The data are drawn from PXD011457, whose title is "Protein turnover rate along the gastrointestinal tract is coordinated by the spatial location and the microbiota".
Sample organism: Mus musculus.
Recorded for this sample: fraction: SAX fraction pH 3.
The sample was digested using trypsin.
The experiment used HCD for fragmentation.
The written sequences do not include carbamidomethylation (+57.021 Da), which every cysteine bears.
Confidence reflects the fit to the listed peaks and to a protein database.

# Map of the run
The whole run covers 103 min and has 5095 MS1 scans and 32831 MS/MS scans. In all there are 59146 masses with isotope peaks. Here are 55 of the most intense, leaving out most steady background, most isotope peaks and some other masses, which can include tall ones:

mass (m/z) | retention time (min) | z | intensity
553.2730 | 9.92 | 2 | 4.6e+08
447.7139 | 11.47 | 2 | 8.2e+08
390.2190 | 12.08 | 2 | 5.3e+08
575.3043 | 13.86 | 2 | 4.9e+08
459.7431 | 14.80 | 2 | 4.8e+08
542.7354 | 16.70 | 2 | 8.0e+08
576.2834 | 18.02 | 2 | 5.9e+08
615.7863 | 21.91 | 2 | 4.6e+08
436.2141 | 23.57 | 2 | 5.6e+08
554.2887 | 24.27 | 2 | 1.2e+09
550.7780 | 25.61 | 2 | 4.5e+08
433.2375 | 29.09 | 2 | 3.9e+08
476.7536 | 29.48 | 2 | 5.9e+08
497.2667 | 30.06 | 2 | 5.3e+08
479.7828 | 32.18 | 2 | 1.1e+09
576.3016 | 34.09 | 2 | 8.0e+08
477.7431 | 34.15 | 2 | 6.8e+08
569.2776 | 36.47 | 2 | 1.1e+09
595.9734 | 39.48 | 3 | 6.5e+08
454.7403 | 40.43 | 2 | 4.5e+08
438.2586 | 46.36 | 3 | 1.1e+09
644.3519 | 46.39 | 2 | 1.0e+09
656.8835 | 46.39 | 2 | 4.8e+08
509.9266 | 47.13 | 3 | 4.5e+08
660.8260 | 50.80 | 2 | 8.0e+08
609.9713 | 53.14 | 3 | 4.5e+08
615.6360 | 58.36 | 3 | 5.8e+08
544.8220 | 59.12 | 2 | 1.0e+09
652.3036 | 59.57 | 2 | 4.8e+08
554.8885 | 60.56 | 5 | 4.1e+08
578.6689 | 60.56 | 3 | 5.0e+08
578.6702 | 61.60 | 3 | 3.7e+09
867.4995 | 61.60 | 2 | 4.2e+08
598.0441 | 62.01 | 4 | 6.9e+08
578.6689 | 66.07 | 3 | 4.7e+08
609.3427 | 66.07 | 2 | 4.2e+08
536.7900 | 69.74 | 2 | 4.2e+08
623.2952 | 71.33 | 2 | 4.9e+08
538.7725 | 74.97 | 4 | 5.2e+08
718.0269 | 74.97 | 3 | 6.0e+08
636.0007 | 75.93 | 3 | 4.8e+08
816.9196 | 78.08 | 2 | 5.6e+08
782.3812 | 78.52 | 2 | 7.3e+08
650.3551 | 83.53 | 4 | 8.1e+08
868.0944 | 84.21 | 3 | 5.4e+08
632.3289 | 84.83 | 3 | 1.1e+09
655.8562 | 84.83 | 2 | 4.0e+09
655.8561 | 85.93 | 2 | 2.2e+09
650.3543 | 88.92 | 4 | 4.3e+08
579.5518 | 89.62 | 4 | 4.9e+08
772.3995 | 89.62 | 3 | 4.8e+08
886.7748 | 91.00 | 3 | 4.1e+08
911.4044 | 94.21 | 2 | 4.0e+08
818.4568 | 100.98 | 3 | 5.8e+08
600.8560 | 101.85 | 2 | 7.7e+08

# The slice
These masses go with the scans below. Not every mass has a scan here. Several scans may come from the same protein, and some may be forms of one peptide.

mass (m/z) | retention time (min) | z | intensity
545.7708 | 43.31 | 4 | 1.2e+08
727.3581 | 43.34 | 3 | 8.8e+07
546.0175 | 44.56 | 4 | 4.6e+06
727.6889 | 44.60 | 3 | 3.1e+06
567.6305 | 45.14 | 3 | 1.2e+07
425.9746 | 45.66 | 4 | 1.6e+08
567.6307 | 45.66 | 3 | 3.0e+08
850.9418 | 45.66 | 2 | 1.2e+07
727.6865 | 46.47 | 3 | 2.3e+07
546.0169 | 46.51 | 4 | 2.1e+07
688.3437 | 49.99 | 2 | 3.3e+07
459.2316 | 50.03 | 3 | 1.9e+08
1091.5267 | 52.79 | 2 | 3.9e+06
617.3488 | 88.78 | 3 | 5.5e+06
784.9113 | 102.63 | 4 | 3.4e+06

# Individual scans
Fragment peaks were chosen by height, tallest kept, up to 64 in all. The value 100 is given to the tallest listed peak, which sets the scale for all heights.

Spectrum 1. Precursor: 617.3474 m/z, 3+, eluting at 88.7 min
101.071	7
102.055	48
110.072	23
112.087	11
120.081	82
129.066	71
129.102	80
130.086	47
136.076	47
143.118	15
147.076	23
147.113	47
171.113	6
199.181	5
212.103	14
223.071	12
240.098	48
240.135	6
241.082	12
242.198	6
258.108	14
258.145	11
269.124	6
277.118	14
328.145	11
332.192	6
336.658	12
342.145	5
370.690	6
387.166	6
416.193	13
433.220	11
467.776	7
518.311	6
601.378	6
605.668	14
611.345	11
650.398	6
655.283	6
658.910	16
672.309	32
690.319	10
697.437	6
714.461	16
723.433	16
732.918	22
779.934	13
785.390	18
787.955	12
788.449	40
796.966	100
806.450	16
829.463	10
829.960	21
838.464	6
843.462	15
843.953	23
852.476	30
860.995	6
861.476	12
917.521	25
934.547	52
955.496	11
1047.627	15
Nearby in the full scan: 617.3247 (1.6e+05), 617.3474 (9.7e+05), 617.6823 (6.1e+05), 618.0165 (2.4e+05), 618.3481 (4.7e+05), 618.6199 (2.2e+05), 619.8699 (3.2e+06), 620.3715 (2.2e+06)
Hits: {"EQFERILGYIRLGQK": 0.99}
Annotated peaks:
101.071	7	Q immonium
102.055	48	a1+
110.072	23	?
112.087	11	R-NH3 immonium
120.081	82	F immonium
129.066	71	?
129.102	80	y1-H2O+
130.086	47	y1-NH3+
136.076	47	Y immonium
143.118	15	LG-CO internal
147.076	23	?
147.113	47	y1+
171.113	6	LG internal
199.181	5	?
212.103	14	?
223.071	12	?
240.098	48	b2-H2O+
240.135	6	?
241.082	12	b2-NH3+
242.198	6	?
258.108	14	b2+
258.145	11	y2-NH3+
269.124	6	?
277.118	14	FE internal
328.145	11	?
332.192	6	y3+
336.658	12	b5-H2O++
342.145	5	?
370.690	6	?
387.166	6	b3-H2O+
416.193	13	?
433.220	11	FER internal
467.776	7	y8++
518.311	6	?
601.378	6	y5+
605.668	14	?
611.345	11	precursor-H2O+++
650.398	6	y11-NH3++
655.283	6	?
658.910	16	y11++
672.309	32	b5-H2O+
690.319	10	b5+
697.437	6	y6-NH3+
714.461	16	y6+
723.433	16	y12++
732.918	22	?
779.934	13	?
785.390	18	b6-H2O+
787.955	12	y13-H2O++
788.449	40	?
796.966	100	y13++
806.450	16	?
829.463	10	?
829.960	21	?
838.464	6	?
843.462	15	b14-H2O++
843.953	23	b14-NH3++
852.476	30	?
860.995	6	y14++
861.476	12	?
917.521	25	y8-NH3+
934.547	52	y8+
955.496	11	b8-H2O+
1047.627	15	y9+

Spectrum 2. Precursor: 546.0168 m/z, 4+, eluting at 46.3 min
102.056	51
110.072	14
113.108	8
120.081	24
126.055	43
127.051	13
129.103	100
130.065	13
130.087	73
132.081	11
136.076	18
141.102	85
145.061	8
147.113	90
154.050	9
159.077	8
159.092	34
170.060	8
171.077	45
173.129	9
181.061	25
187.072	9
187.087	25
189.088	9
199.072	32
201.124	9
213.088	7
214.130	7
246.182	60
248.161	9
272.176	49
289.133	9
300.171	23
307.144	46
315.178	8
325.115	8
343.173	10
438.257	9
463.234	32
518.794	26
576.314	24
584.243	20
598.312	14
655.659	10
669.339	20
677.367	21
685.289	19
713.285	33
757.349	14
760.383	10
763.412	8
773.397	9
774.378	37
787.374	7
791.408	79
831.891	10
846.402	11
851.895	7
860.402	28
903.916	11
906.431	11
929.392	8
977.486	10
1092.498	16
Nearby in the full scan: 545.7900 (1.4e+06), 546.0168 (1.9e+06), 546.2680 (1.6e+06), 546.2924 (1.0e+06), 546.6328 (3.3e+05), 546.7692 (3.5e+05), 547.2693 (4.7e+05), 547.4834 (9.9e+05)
Hits: {"ESGN[+0.9840]GRELGEDGLRAYTEVK": 0.85, "none of these": 0.15}
Annotated peaks:
102.056	51	a1+
110.072	14	?
113.108	8	?
120.081	24	?
126.055	43	?
127.051	13	?
129.103	100	y1-H2O+
130.065	13	?
130.087	73	y1-NH3+
132.081	11	?
136.076	18	Y immonium
141.102	85	?
145.061	8	?
147.113	90	y1+
154.050	9	?
159.077	8	?
159.092	34	?
170.060	8	?
171.077	45	?
173.129	9	?
181.061	25	?
187.072	9	?
187.087	25	?
189.088	9	a2+
199.072	32	b2-H2O+
201.124	9	?
213.088	7	?
214.130	7	?
246.182	60	y2+
248.161	9	?
272.176	49	?
289.133	9	?
300.171	23	?
307.144	46	?
315.178	8	?
325.115	8	?
343.173	10	GRE internal
438.257	9	?
463.234	32	?
518.794	26	y9++
576.314	24	?
584.243	20	b6-H2O+
598.312	14	y16+++
655.659	10	y18+++
669.339	20	y12++
677.367	21	?
685.289	19	?
713.285	33	b7-H2O+
757.349	14	?
760.383	10	?
763.412	8	?
773.397	9	?
774.378	37	?
787.374	7	?
791.408	79	?
831.891	10	?
846.402	11	?
851.895	7	?
860.402	28	?
903.916	11	b17++
906.431	11	?
929.392	8	?
977.486	10	?
1092.498	16	?

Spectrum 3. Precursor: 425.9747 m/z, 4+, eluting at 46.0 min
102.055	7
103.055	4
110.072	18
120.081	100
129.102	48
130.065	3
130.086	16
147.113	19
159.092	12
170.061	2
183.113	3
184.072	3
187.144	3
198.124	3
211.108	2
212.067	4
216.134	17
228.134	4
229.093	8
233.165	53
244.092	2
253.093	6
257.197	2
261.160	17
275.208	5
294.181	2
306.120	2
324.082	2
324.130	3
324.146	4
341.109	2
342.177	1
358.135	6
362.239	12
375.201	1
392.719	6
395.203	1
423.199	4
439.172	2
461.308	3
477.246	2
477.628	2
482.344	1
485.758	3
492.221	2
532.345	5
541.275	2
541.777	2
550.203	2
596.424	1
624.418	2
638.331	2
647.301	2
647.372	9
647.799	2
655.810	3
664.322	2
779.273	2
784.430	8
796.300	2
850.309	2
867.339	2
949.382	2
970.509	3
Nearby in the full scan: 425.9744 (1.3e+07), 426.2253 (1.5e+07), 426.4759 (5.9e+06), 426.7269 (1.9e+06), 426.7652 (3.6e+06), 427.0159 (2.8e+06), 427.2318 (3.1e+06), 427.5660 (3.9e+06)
Hits: {"LFINNEWHDAVSKK": 0.99}
Annotated peaks:
102.055	7	E immonium
103.055	4	?
110.072	18	H immonium
120.081	100	F immonium
129.102	48	y1-H2O+
130.065	3	?
130.086	16	y1-NH3+
147.113	19	y1+
159.092	12	W immonium
170.061	2	?
183.113	3	?
184.072	3	?
187.144	3	?
198.124	3	SK-H2O internal
211.108	2	?
212.067	4	?
216.134	17	SK internal
228.134	4	IN internal
229.093	8	NN internal
233.165	53	a2+
244.092	2	NE internal
253.093	6	HD internal
257.197	2	y2-H2O+
261.160	17	b2+
275.208	5	y2+
294.181	2	?
306.120	2	?
324.082	2	?
324.130	3	HDA internal
324.146	4	WH internal
341.109	2	?
342.177	1	INN internal
358.135	6	NNE internal
362.239	12	y3+
375.201	1	FIN internal
392.719	6	y7++
395.203	1	?
423.199	4	HDAV internal
439.172	2	WHD internal
461.308	3	y4+
477.246	2	y8-NH3++
477.628	2	?
482.344	1	?
485.758	3	y8++
492.221	2	?
532.345	5	y5+
541.275	2	y9-H2O++
541.777	2	y9-H2O++ iso1
550.203	2	?
596.424	1	?
624.418	2	?
638.331	2	?
647.301	2	?
647.372	9	y6+
647.799	2	?
655.810	3	y11-NH3++
664.322	2	y11++
779.273	2	?
784.430	8	y7+
796.300	2	?
850.309	2	?
867.339	2	?
949.382	2	?
970.509	3	y8+

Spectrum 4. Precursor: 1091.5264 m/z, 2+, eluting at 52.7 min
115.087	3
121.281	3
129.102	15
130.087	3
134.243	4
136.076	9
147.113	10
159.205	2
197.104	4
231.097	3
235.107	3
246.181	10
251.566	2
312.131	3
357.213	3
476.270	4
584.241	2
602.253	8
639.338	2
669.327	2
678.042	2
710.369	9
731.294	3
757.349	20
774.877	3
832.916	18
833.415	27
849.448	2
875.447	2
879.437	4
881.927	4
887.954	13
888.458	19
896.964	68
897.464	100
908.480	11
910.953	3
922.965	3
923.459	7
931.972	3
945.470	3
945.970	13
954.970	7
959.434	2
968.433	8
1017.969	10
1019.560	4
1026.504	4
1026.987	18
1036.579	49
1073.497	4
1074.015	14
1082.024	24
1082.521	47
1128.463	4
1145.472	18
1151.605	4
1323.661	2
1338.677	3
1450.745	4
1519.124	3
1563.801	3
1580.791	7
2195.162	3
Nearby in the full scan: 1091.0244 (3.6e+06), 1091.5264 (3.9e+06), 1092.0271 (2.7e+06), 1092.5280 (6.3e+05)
Hits: {"ESGN[+0.9840]GRELGEDGLRAYTEVK at M+1": 0.90}
Annotated peaks:
115.087	3	?
121.281	3	?
129.102	15	y1-H2O+
130.087	3	y1-NH3+
134.243	4	?
136.076	9	Y immonium
147.113	10	y1+
159.205	2	?
197.104	4	?
231.097	3	TE internal
235.107	3	AY internal
246.181	10	y2+
251.566	2	?
312.131	3	?
357.213	3	y3-H2O+
476.270	4	y4+
584.241	2	b6-H2O+
602.253	8	b6+
639.338	2	y5+
669.327	2	?
678.042	2	?
710.369	9	y6+
731.294	3	b7+
757.349	20	?
774.877	3	?
832.916	18	?
833.415	27	?
849.448	2	y7-NH3+
875.447	2	?
879.437	4	?
881.927	4	?
887.954	13	y16-H2O++
888.458	19	y16-NH3++
896.964	68	y16++
897.464	100	y16++ iso1
908.480	11	?
910.953	3	?
922.965	3	?
923.459	7	?
931.972	3	?
945.470	3	y17-H2O++
945.970	13	y17-NH3++
954.970	7	?
959.434	2	b18-H2O++
968.433	8	b18++
1017.969	10	b19++
1019.560	4	y9-NH3+
1026.504	4	y19++
1026.987	18	?
1036.579	49	y9+
1073.497	4	?
1074.015	14	?
1082.024	24	precursor-H2O++
1082.521	47	precursor-NH3++
1128.463	4	?
1145.472	18	b11+
1151.605	4	y10+
1323.661	2	?
1338.677	3	?
1450.745	4	y13+
1519.124	3	?
1563.801	3	?
1580.791	7	?
2195.162	3	?

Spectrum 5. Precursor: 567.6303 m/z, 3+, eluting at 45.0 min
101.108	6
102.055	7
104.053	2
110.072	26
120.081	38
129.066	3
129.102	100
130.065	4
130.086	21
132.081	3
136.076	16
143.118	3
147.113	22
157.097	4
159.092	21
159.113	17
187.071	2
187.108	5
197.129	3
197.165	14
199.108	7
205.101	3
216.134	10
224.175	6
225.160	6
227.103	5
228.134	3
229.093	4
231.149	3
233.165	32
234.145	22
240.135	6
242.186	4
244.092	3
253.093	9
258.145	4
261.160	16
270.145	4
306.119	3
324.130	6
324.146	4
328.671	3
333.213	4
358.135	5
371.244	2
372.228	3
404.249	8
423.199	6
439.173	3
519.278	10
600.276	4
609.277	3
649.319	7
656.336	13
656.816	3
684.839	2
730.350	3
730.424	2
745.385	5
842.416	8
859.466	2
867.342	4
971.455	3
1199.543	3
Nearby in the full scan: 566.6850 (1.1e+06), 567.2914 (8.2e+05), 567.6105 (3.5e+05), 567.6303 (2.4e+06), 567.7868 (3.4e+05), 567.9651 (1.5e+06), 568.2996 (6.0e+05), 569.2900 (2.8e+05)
Hits: {"KLFINNEWHDAVSK": 0.99}
Annotated peaks:
101.108	6	a1+
102.055	7	E immonium
104.053	2	?
110.072	26	H immonium
120.081	38	F immonium
129.066	3	?
129.102	100	y1-H2O+
130.065	4	?
130.086	21	y1-NH3+
132.081	3	?
136.076	16	?
143.118	3	?
147.113	22	y1+
157.097	4	?
159.092	21	W immonium
159.113	17	VS-CO internal
187.071	2	DA internal
187.108	5	VS internal
197.129	3	?
197.165	14	?
199.108	7	?
205.101	3	?
216.134	10	y2-H2O+
224.175	6	b2-H2O+
225.160	6	b2-NH3+
227.103	5	?
228.134	3	IN internal
229.093	4	NN internal
231.149	3	?
233.165	32	LF-CO internal
234.145	22	y2+
240.135	6	AVS-H2O internal
242.186	4	b2+
244.092	3	NE internal
253.093	9	HD internal
258.145	4	AVS internal
261.160	16	LF internal
270.145	4	?
306.119	3	?
324.130	6	HDA internal
324.146	4	WH internal
328.671	3	y6++
333.213	4	y3+
358.135	5	NNE internal
371.244	2	b3-H2O+
372.228	3	b3-NH3+
404.249	8	y4+
423.199	6	HDAV internal
439.173	3	WHD internal
519.278	10	y5+
600.276	4	y10++
609.277	3	?
649.319	7	b10++
656.336	13	y6+
656.816	3	y11++
684.839	2	b11++
730.350	3	y12++
730.424	2	b6+
745.385	5	?
842.416	8	y7+
859.466	2	b7+
867.342	4	?
971.455	3	y8+
1199.543	3	y10+

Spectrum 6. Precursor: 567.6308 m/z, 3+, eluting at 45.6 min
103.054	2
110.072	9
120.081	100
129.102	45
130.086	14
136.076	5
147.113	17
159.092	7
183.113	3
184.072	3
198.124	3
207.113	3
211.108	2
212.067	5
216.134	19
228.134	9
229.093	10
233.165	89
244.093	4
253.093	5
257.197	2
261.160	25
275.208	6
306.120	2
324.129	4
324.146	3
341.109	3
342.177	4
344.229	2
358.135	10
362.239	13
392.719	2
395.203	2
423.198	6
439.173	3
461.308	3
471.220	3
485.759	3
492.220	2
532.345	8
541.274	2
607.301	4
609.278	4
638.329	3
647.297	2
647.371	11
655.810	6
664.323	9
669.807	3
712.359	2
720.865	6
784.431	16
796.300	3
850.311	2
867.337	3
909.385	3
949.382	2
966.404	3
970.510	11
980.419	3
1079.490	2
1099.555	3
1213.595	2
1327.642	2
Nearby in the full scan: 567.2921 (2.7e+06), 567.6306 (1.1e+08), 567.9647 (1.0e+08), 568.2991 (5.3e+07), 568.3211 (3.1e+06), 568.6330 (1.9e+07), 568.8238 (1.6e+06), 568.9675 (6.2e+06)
The same neutral mass as scan 3, in a different charge state and at about the same time. The peaks in common include that scan's y4+, y5+, y6+, y7+, y7++, y8+, y8++ and y11++.
Hits: {"LFINNEWHDAVSKK": 0.99}
Annotated peaks:
103.054	2	?
110.072	9	H immonium
120.081	100	F immonium
129.102	45	y1-H2O+
130.086	14	y1-NH3+
136.076	5	?
147.113	17	y1+
159.092	7	W immonium
183.113	3	?
184.072	3	?
198.124	3	SK-H2O internal
207.113	3	?
211.108	2	?
212.067	5	?
216.134	19	SK internal
228.134	9	IN internal
229.093	10	NN internal
233.165	89	a2+
244.093	4	NE internal
253.093	5	HD internal
257.197	2	y2-H2O+
261.160	25	b2+
275.208	6	y2+
306.120	2	?
324.129	4	HDA internal
324.146	3	WH internal
341.109	3	?
342.177	4	INN internal
344.229	2	y3-H2O+
358.135	10	NNE internal
362.239	13	y3+
392.719	2	y7++
395.203	2	?
423.198	6	HDAV internal
439.173	3	WHD internal
461.308	3	y4+
471.220	3	INNE internal
485.759	3	y8++
492.220	2	?
532.345	8	y5+
541.274	2	y9-H2O++
607.301	4	y10++
609.278	4	?
638.329	3	?
647.297	2	?
647.371	11	y6+
655.810	6	y11-NH3++
664.323	9	y11++
669.807	3	?
712.359	2	?
720.865	6	y12++
784.431	16	y7+
796.300	3	?
850.311	2	?
867.337	3	?
909.385	3	?
949.382	2	?
966.404	3	?
970.510	11	y8+
980.419	3	?
1079.490	2	?
1099.555	3	y9+
1213.595	2	y10+
1327.642	2	y11+

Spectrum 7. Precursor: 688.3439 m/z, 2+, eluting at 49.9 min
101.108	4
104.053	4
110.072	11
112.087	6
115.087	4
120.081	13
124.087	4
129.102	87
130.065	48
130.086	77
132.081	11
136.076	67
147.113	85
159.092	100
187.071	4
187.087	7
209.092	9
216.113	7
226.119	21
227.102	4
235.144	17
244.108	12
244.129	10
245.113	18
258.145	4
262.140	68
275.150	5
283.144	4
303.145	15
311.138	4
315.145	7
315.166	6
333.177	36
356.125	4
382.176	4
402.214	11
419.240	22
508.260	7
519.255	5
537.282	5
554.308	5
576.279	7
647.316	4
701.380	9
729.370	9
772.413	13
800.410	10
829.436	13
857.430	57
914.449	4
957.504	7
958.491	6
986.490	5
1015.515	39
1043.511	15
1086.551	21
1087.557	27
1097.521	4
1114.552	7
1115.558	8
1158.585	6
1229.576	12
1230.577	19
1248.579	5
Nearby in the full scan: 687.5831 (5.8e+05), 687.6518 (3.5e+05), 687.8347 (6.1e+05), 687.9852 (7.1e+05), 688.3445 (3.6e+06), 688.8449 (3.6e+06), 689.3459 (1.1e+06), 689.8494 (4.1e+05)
Hits: {"VYRYFAGWADK": 0.99}
Annotated peaks:
101.108	4	K immonium
104.053	4	?
110.072	11	?
112.087	6	R-NH3 immonium
115.087	4	?
120.081	13	F immonium
124.087	4	?
129.102	87	y1-H2O+
130.065	48	?
130.086	77	y1-NH3+
132.081	11	?
136.076	67	Y immonium
147.113	85	y1+
159.092	100	W immonium
187.071	4	AD internal
187.087	7	?
209.092	9	?
216.113	7	GW-CO internal
226.119	21	?
227.102	4	?
235.144	17	a2+
244.108	12	GW internal
244.129	10	y2-H2O+
245.113	18	y2-NH3+
258.145	4	?
262.140	68	y2+
275.150	5	?
283.144	4	YF-CO internal
303.145	15	?
311.138	4	YF internal
315.145	7	AGW internal
315.166	6	y3-H2O+
333.177	36	y3+
356.125	4	?
382.176	4	YFA internal
402.214	11	b3-NH3+
419.240	22	b3+
508.260	7	?
519.255	5	y4+
537.282	5	?
554.308	5	?
576.279	7	y5+
647.316	4	y6+
701.380	9	a5+
729.370	9	b5+
772.413	13	a6+
800.410	10	b6+
829.436	13	a7+
857.430	57	b7+
914.449	4	?
957.504	7	?
958.491	6	?
986.490	5	?
1015.515	39	a8+
1043.511	15	b8+
1086.551	21	a9+
1087.557	27	a9+ iso1
1097.521	4	b9-NH3+
1114.552	7	b9+
1115.558	8	b9+ iso1
1158.585	6	?
1229.576	12	b10+
1230.577	19	?
1248.579	5	?

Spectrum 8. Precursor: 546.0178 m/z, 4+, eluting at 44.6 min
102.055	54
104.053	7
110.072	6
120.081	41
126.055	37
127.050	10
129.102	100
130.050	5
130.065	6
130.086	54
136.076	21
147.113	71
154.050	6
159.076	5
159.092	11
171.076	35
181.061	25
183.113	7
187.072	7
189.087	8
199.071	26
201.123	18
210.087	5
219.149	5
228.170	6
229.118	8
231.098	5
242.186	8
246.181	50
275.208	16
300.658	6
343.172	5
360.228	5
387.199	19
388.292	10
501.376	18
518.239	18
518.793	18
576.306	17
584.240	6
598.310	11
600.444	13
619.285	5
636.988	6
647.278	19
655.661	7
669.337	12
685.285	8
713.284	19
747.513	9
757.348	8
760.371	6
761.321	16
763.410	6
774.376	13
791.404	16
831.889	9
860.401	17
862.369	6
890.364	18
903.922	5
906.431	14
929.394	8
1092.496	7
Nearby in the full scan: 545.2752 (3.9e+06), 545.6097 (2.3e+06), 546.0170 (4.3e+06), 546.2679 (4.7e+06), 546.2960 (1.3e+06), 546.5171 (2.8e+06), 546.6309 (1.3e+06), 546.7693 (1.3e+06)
Same precursor as scan 2, but 2 min earlier. Recurring here: scan 2's b17++, y1+, y2+, y9++, y12++, y16+++ and y18+++.
Hits: {"ESGN[+0.9840]GRELGEDGLRAYTEVK": 0.85, "none of these": 0.15}
Annotated peaks:
102.055	54	a1+
104.053	7	?
110.072	6	?
120.081	41	?
126.055	37	?
127.050	10	?
129.102	100	y1-H2O+
130.050	5	?
130.065	6	?
130.086	54	y1-NH3+
136.076	21	Y immonium
147.113	71	y1+
154.050	6	?
159.076	5	?
159.092	11	?
171.076	35	?
181.061	25	?
183.113	7	?
187.072	7	?
189.087	8	a2+
199.071	26	b2-H2O+
201.123	18	?
210.087	5	?
219.149	5	?
228.170	6	y2-H2O+
229.118	8	?
231.098	5	?
242.186	8	?
246.181	50	y2+
275.208	16	?
300.658	6	?
343.172	5	GRE internal
360.228	5	?
387.199	19	?
388.292	10	?
501.376	18	?
518.239	18	?
518.793	18	y9++
576.306	17	y10++
584.240	6	b6-H2O+
598.310	11	y16+++
600.444	13	?
619.285	5	?
636.988	6	?
647.278	19	?
655.661	7	y18+++
669.337	12	y12++
685.285	8	?
713.284	19	b7-H2O+
747.513	9	?
757.348	8	?
760.371	6	?
761.321	16	?
763.410	6	?
774.376	13	?
791.404	16	?
831.889	9	?
860.401	17	?
862.369	6	?
890.364	18	?
903.922	5	b17++
906.431	14	?
929.394	8	?
1092.496	7	?

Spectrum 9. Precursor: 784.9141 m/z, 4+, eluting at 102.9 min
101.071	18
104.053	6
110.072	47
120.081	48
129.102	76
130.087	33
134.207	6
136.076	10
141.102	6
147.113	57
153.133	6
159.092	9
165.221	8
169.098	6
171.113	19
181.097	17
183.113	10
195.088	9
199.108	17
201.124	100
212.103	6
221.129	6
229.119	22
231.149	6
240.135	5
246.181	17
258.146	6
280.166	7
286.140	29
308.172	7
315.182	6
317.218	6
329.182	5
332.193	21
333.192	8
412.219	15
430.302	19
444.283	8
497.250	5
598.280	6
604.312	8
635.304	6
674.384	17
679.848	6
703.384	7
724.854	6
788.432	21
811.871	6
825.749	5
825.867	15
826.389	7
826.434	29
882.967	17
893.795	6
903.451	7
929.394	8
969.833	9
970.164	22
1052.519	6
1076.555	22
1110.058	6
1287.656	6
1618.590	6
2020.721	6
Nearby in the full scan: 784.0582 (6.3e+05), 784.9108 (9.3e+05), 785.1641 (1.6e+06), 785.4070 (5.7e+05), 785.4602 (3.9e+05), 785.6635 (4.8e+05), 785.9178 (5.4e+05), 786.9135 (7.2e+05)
Hits: {"KTFPTVNPTTGEVIGHVAEGDRADVDLAVK": 0.90}
Annotated peaks:
101.071	18	?
104.053	6	?
110.072	47	H immonium
120.081	48	F immonium
129.102	76	y1-H2O+
130.087	33	y1-NH3+
134.207	6	?
136.076	10	?
141.102	6	?
147.113	57	y1+
153.133	6	?
159.092	9	?
165.221	8	?
169.098	6	?
171.113	19	?
181.097	17	?
183.113	10	?
195.088	9	?
199.108	17	?
201.124	100	?
212.103	6	?
221.129	6	?
229.119	22	?
231.149	6	?
240.135	5	?
246.181	17	y2+
258.146	6	?
280.166	7	?
286.140	29	GEV internal
308.172	7	IGH internal
315.182	6	?
317.218	6	y3+
329.182	5	b6-NH3++
332.193	21	?
333.192	8	?
412.219	15	PTVN internal
430.302	19	y4+
444.283	8	?
497.250	5	?
598.280	6	?
604.312	8	?
635.304	6	?
674.384	17	b6+
679.848	6	y13++
703.384	7	?
724.854	6	?
788.432	21	b7+
811.871	6	?
825.749	5	?
825.867	15	?
826.389	7	?
826.434	29	y16++
882.967	17	y17++
893.795	6	?
903.451	7	?
929.394	8	?
969.833	9	y28+++
970.164	22	y28+++ iso1
1052.519	6	?
1076.555	22	?
1110.058	6	?
1287.656	6	y12+
1618.590	6	?
2020.721	6	?

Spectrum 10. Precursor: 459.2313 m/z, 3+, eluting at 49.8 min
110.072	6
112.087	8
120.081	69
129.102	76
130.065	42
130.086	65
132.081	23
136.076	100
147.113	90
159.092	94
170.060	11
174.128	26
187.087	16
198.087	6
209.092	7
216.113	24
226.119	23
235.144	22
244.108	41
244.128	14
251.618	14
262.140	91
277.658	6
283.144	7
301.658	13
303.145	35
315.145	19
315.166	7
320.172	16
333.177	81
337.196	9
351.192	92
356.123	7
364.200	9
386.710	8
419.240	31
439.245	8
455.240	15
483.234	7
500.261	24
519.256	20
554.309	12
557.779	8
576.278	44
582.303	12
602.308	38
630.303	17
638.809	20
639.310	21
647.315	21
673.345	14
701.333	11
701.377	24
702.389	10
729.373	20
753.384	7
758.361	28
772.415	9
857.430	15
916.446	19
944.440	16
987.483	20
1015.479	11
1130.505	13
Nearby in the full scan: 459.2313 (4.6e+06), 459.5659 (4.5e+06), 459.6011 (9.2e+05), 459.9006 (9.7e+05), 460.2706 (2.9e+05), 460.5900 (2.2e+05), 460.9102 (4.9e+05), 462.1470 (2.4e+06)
The same neutral mass as scan 7, in a different charge state and at about the same time. Recurring here: scan 7's b5+, b7+, y1+, y2+, y3+, y4+, y5+ and y6+.
Hits: {"VYRYFAGWADK": 0.99}
Annotated peaks:
110.072	6	?
112.087	8	R-NH3 immonium
120.081	69	F immonium
129.102	76	y1-H2O+
130.065	42	?
130.086	65	y1-NH3+
132.081	23	?
136.076	100	Y immonium
147.113	90	y1+
159.092	94	W immonium
170.060	11	?
174.128	26	?
187.087	16	?
198.087	6	?
209.092	7	?
216.113	24	GW-CO internal
226.119	23	?
235.144	22	a2+
244.108	41	GW internal
244.128	14	y2-H2O+
251.618	14	y4-NH3++
262.140	91	y2+
277.658	6	?
283.144	7	b4-NH3++
301.658	13	?
303.145	35	?
315.145	19	AGW internal
315.166	7	y3-H2O+
320.172	16	YR internal
333.177	81	y3+
337.196	9	?
351.192	92	?
356.123	7	?
364.200	9	?
386.710	8	?
419.240	31	b3+
439.245	8	?
455.240	15	?
483.234	7	YRY internal
500.261	24	?
519.256	20	y4+
554.309	12	a4+
557.779	8	b9++
576.278	44	y5+
582.303	12	b4+
602.308	38	?
630.303	17	YRYF internal
638.809	20	y10++
639.310	21	y10++ iso1
647.315	21	y6+
673.345	14	?
701.333	11	?
701.377	24	a5+
702.389	10	?
729.373	20	b5+
753.384	7	?
758.361	28	?
772.415	9	?
857.430	15	b7+
916.446	19	?
944.440	16	?
987.483	20	?
1015.479	11	?
1130.505	13	?

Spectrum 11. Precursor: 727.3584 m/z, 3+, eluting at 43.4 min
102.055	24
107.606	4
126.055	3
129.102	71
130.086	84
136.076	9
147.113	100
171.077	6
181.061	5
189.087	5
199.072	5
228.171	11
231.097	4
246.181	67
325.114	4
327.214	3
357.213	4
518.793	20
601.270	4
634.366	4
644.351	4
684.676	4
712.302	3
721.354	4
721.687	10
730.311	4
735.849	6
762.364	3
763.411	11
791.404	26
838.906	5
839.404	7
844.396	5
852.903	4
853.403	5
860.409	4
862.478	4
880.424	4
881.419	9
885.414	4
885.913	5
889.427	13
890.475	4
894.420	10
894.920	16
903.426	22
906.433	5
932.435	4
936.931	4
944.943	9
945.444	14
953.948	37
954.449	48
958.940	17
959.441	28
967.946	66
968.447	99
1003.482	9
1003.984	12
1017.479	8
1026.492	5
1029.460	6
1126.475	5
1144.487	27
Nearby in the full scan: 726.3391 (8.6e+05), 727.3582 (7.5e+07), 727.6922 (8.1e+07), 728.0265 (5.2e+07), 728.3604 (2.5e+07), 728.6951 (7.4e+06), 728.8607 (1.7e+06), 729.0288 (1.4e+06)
Against scan 2, the neutral mass is about 0.98 Da lighter. The peaks in common include scan 2's y1+, y2+ and y9++. Shifted by that mass, divided by the ion's charge: that scan's b17++ to 903.426.
Hits: {"ESGNGRELGEDGLRAYTEVK": 0.90}
Annotated peaks:
102.055	24	a1+
107.606	4	?
126.055	3	?
129.102	71	y1-H2O+
130.086	84	y1-NH3+
136.076	9	Y immonium
147.113	100	y1+
171.077	6	?
181.061	5	?
189.087	5	a2+
199.072	5	b2-H2O+
228.171	11	y2-H2O+
231.097	4	TE internal
246.181	67	y2+
325.114	4	?
327.214	3	GLR internal
357.213	4	y3-H2O+
518.793	20	y9++
601.270	4	b6+
634.366	4	?
644.351	4	?
684.676	4	?
712.302	3	b7-H2O+
721.354	4	precursor-H2O+++
721.687	10	precursor-NH3+++
730.311	4	b7+
735.849	6	b14++
762.364	3	b15-H2O++
763.411	11	?
791.404	26	?
838.906	5	?
839.404	7	?
844.396	5	b16-NH3++
852.903	4	b16++
853.403	5	b16++ iso1
860.409	4	?
862.478	4	?
880.424	4	?
881.419	9	?
885.414	4	?
885.913	5	?
889.427	13	?
890.475	4	?
894.420	10	b17-H2O++
894.920	16	b17-NH3++
903.426	22	b17++
906.433	5	?
932.435	4	?
936.931	4	?
944.943	9	?
945.444	14	?
953.948	37	?
954.449	48	?
958.940	17	b18-H2O++
959.441	28	b18-NH3++
967.946	66	b18++
968.447	99	b18++ iso1
1003.482	9	?
1003.984	12	?
1017.479	8	b19++
1026.492	5	?
1029.460	6	b10+
1126.475	5	b11-H2O+
1144.487	27	b11+

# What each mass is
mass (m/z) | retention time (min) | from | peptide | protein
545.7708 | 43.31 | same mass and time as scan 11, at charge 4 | ESGNGRELGEDGLRAYTEVK | Aldh1b1
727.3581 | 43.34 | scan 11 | ESGNGRELGEDGLRAYTEVK | Aldh1b1
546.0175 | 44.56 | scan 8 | ESGN[+0.9840]GRELGEDGLRAYTEVK | Aldh1b1
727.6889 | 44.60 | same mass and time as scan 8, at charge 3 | ESGN[+0.9840]GRELGEDGLRAYTEVK | Aldh1b1
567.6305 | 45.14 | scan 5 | KLFINNEWHDAVSK | Aldh1b1
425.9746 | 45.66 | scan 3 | LFINNEWHDAVSKK | Aldh1b1
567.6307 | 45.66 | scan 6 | LFINNEWHDAVSKK | Aldh1b1
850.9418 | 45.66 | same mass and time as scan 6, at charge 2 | LFINNEWHDAVSKK | Aldh1b1
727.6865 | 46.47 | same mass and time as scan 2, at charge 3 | ESGN[+0.9840]GRELGEDGLRAYTEVK | Aldh1b1
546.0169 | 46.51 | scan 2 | ESGN[+0.9840]GRELGEDGLRAYTEVK | Aldh1b1
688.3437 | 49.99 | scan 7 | VYRYFAGWADK | Aldh1b1
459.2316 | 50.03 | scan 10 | VYRYFAGWADK | Aldh1b1
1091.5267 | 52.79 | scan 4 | ESGN[+0.9840]GRELGEDGLRAYTEVK at M+1 | Aldh1b1
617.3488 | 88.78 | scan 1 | EQFERILGYIRLGQK | Aldh1b1
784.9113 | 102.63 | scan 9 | KTFPTVNPTTGEVIGHVAEGDRADVDLAVK | Aldh1b1

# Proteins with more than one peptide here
- Scans 1, 2, 3, 4, 5, 6, 7, 8, 9, 10 and 11: 6 peptides of Aldehyde dehydrogenase X, mitochondrial (Aldh1b1, Q9CZS1). These scans cover residues 40-83, 147-157, 367-381 and 489-508 of its 519 residues.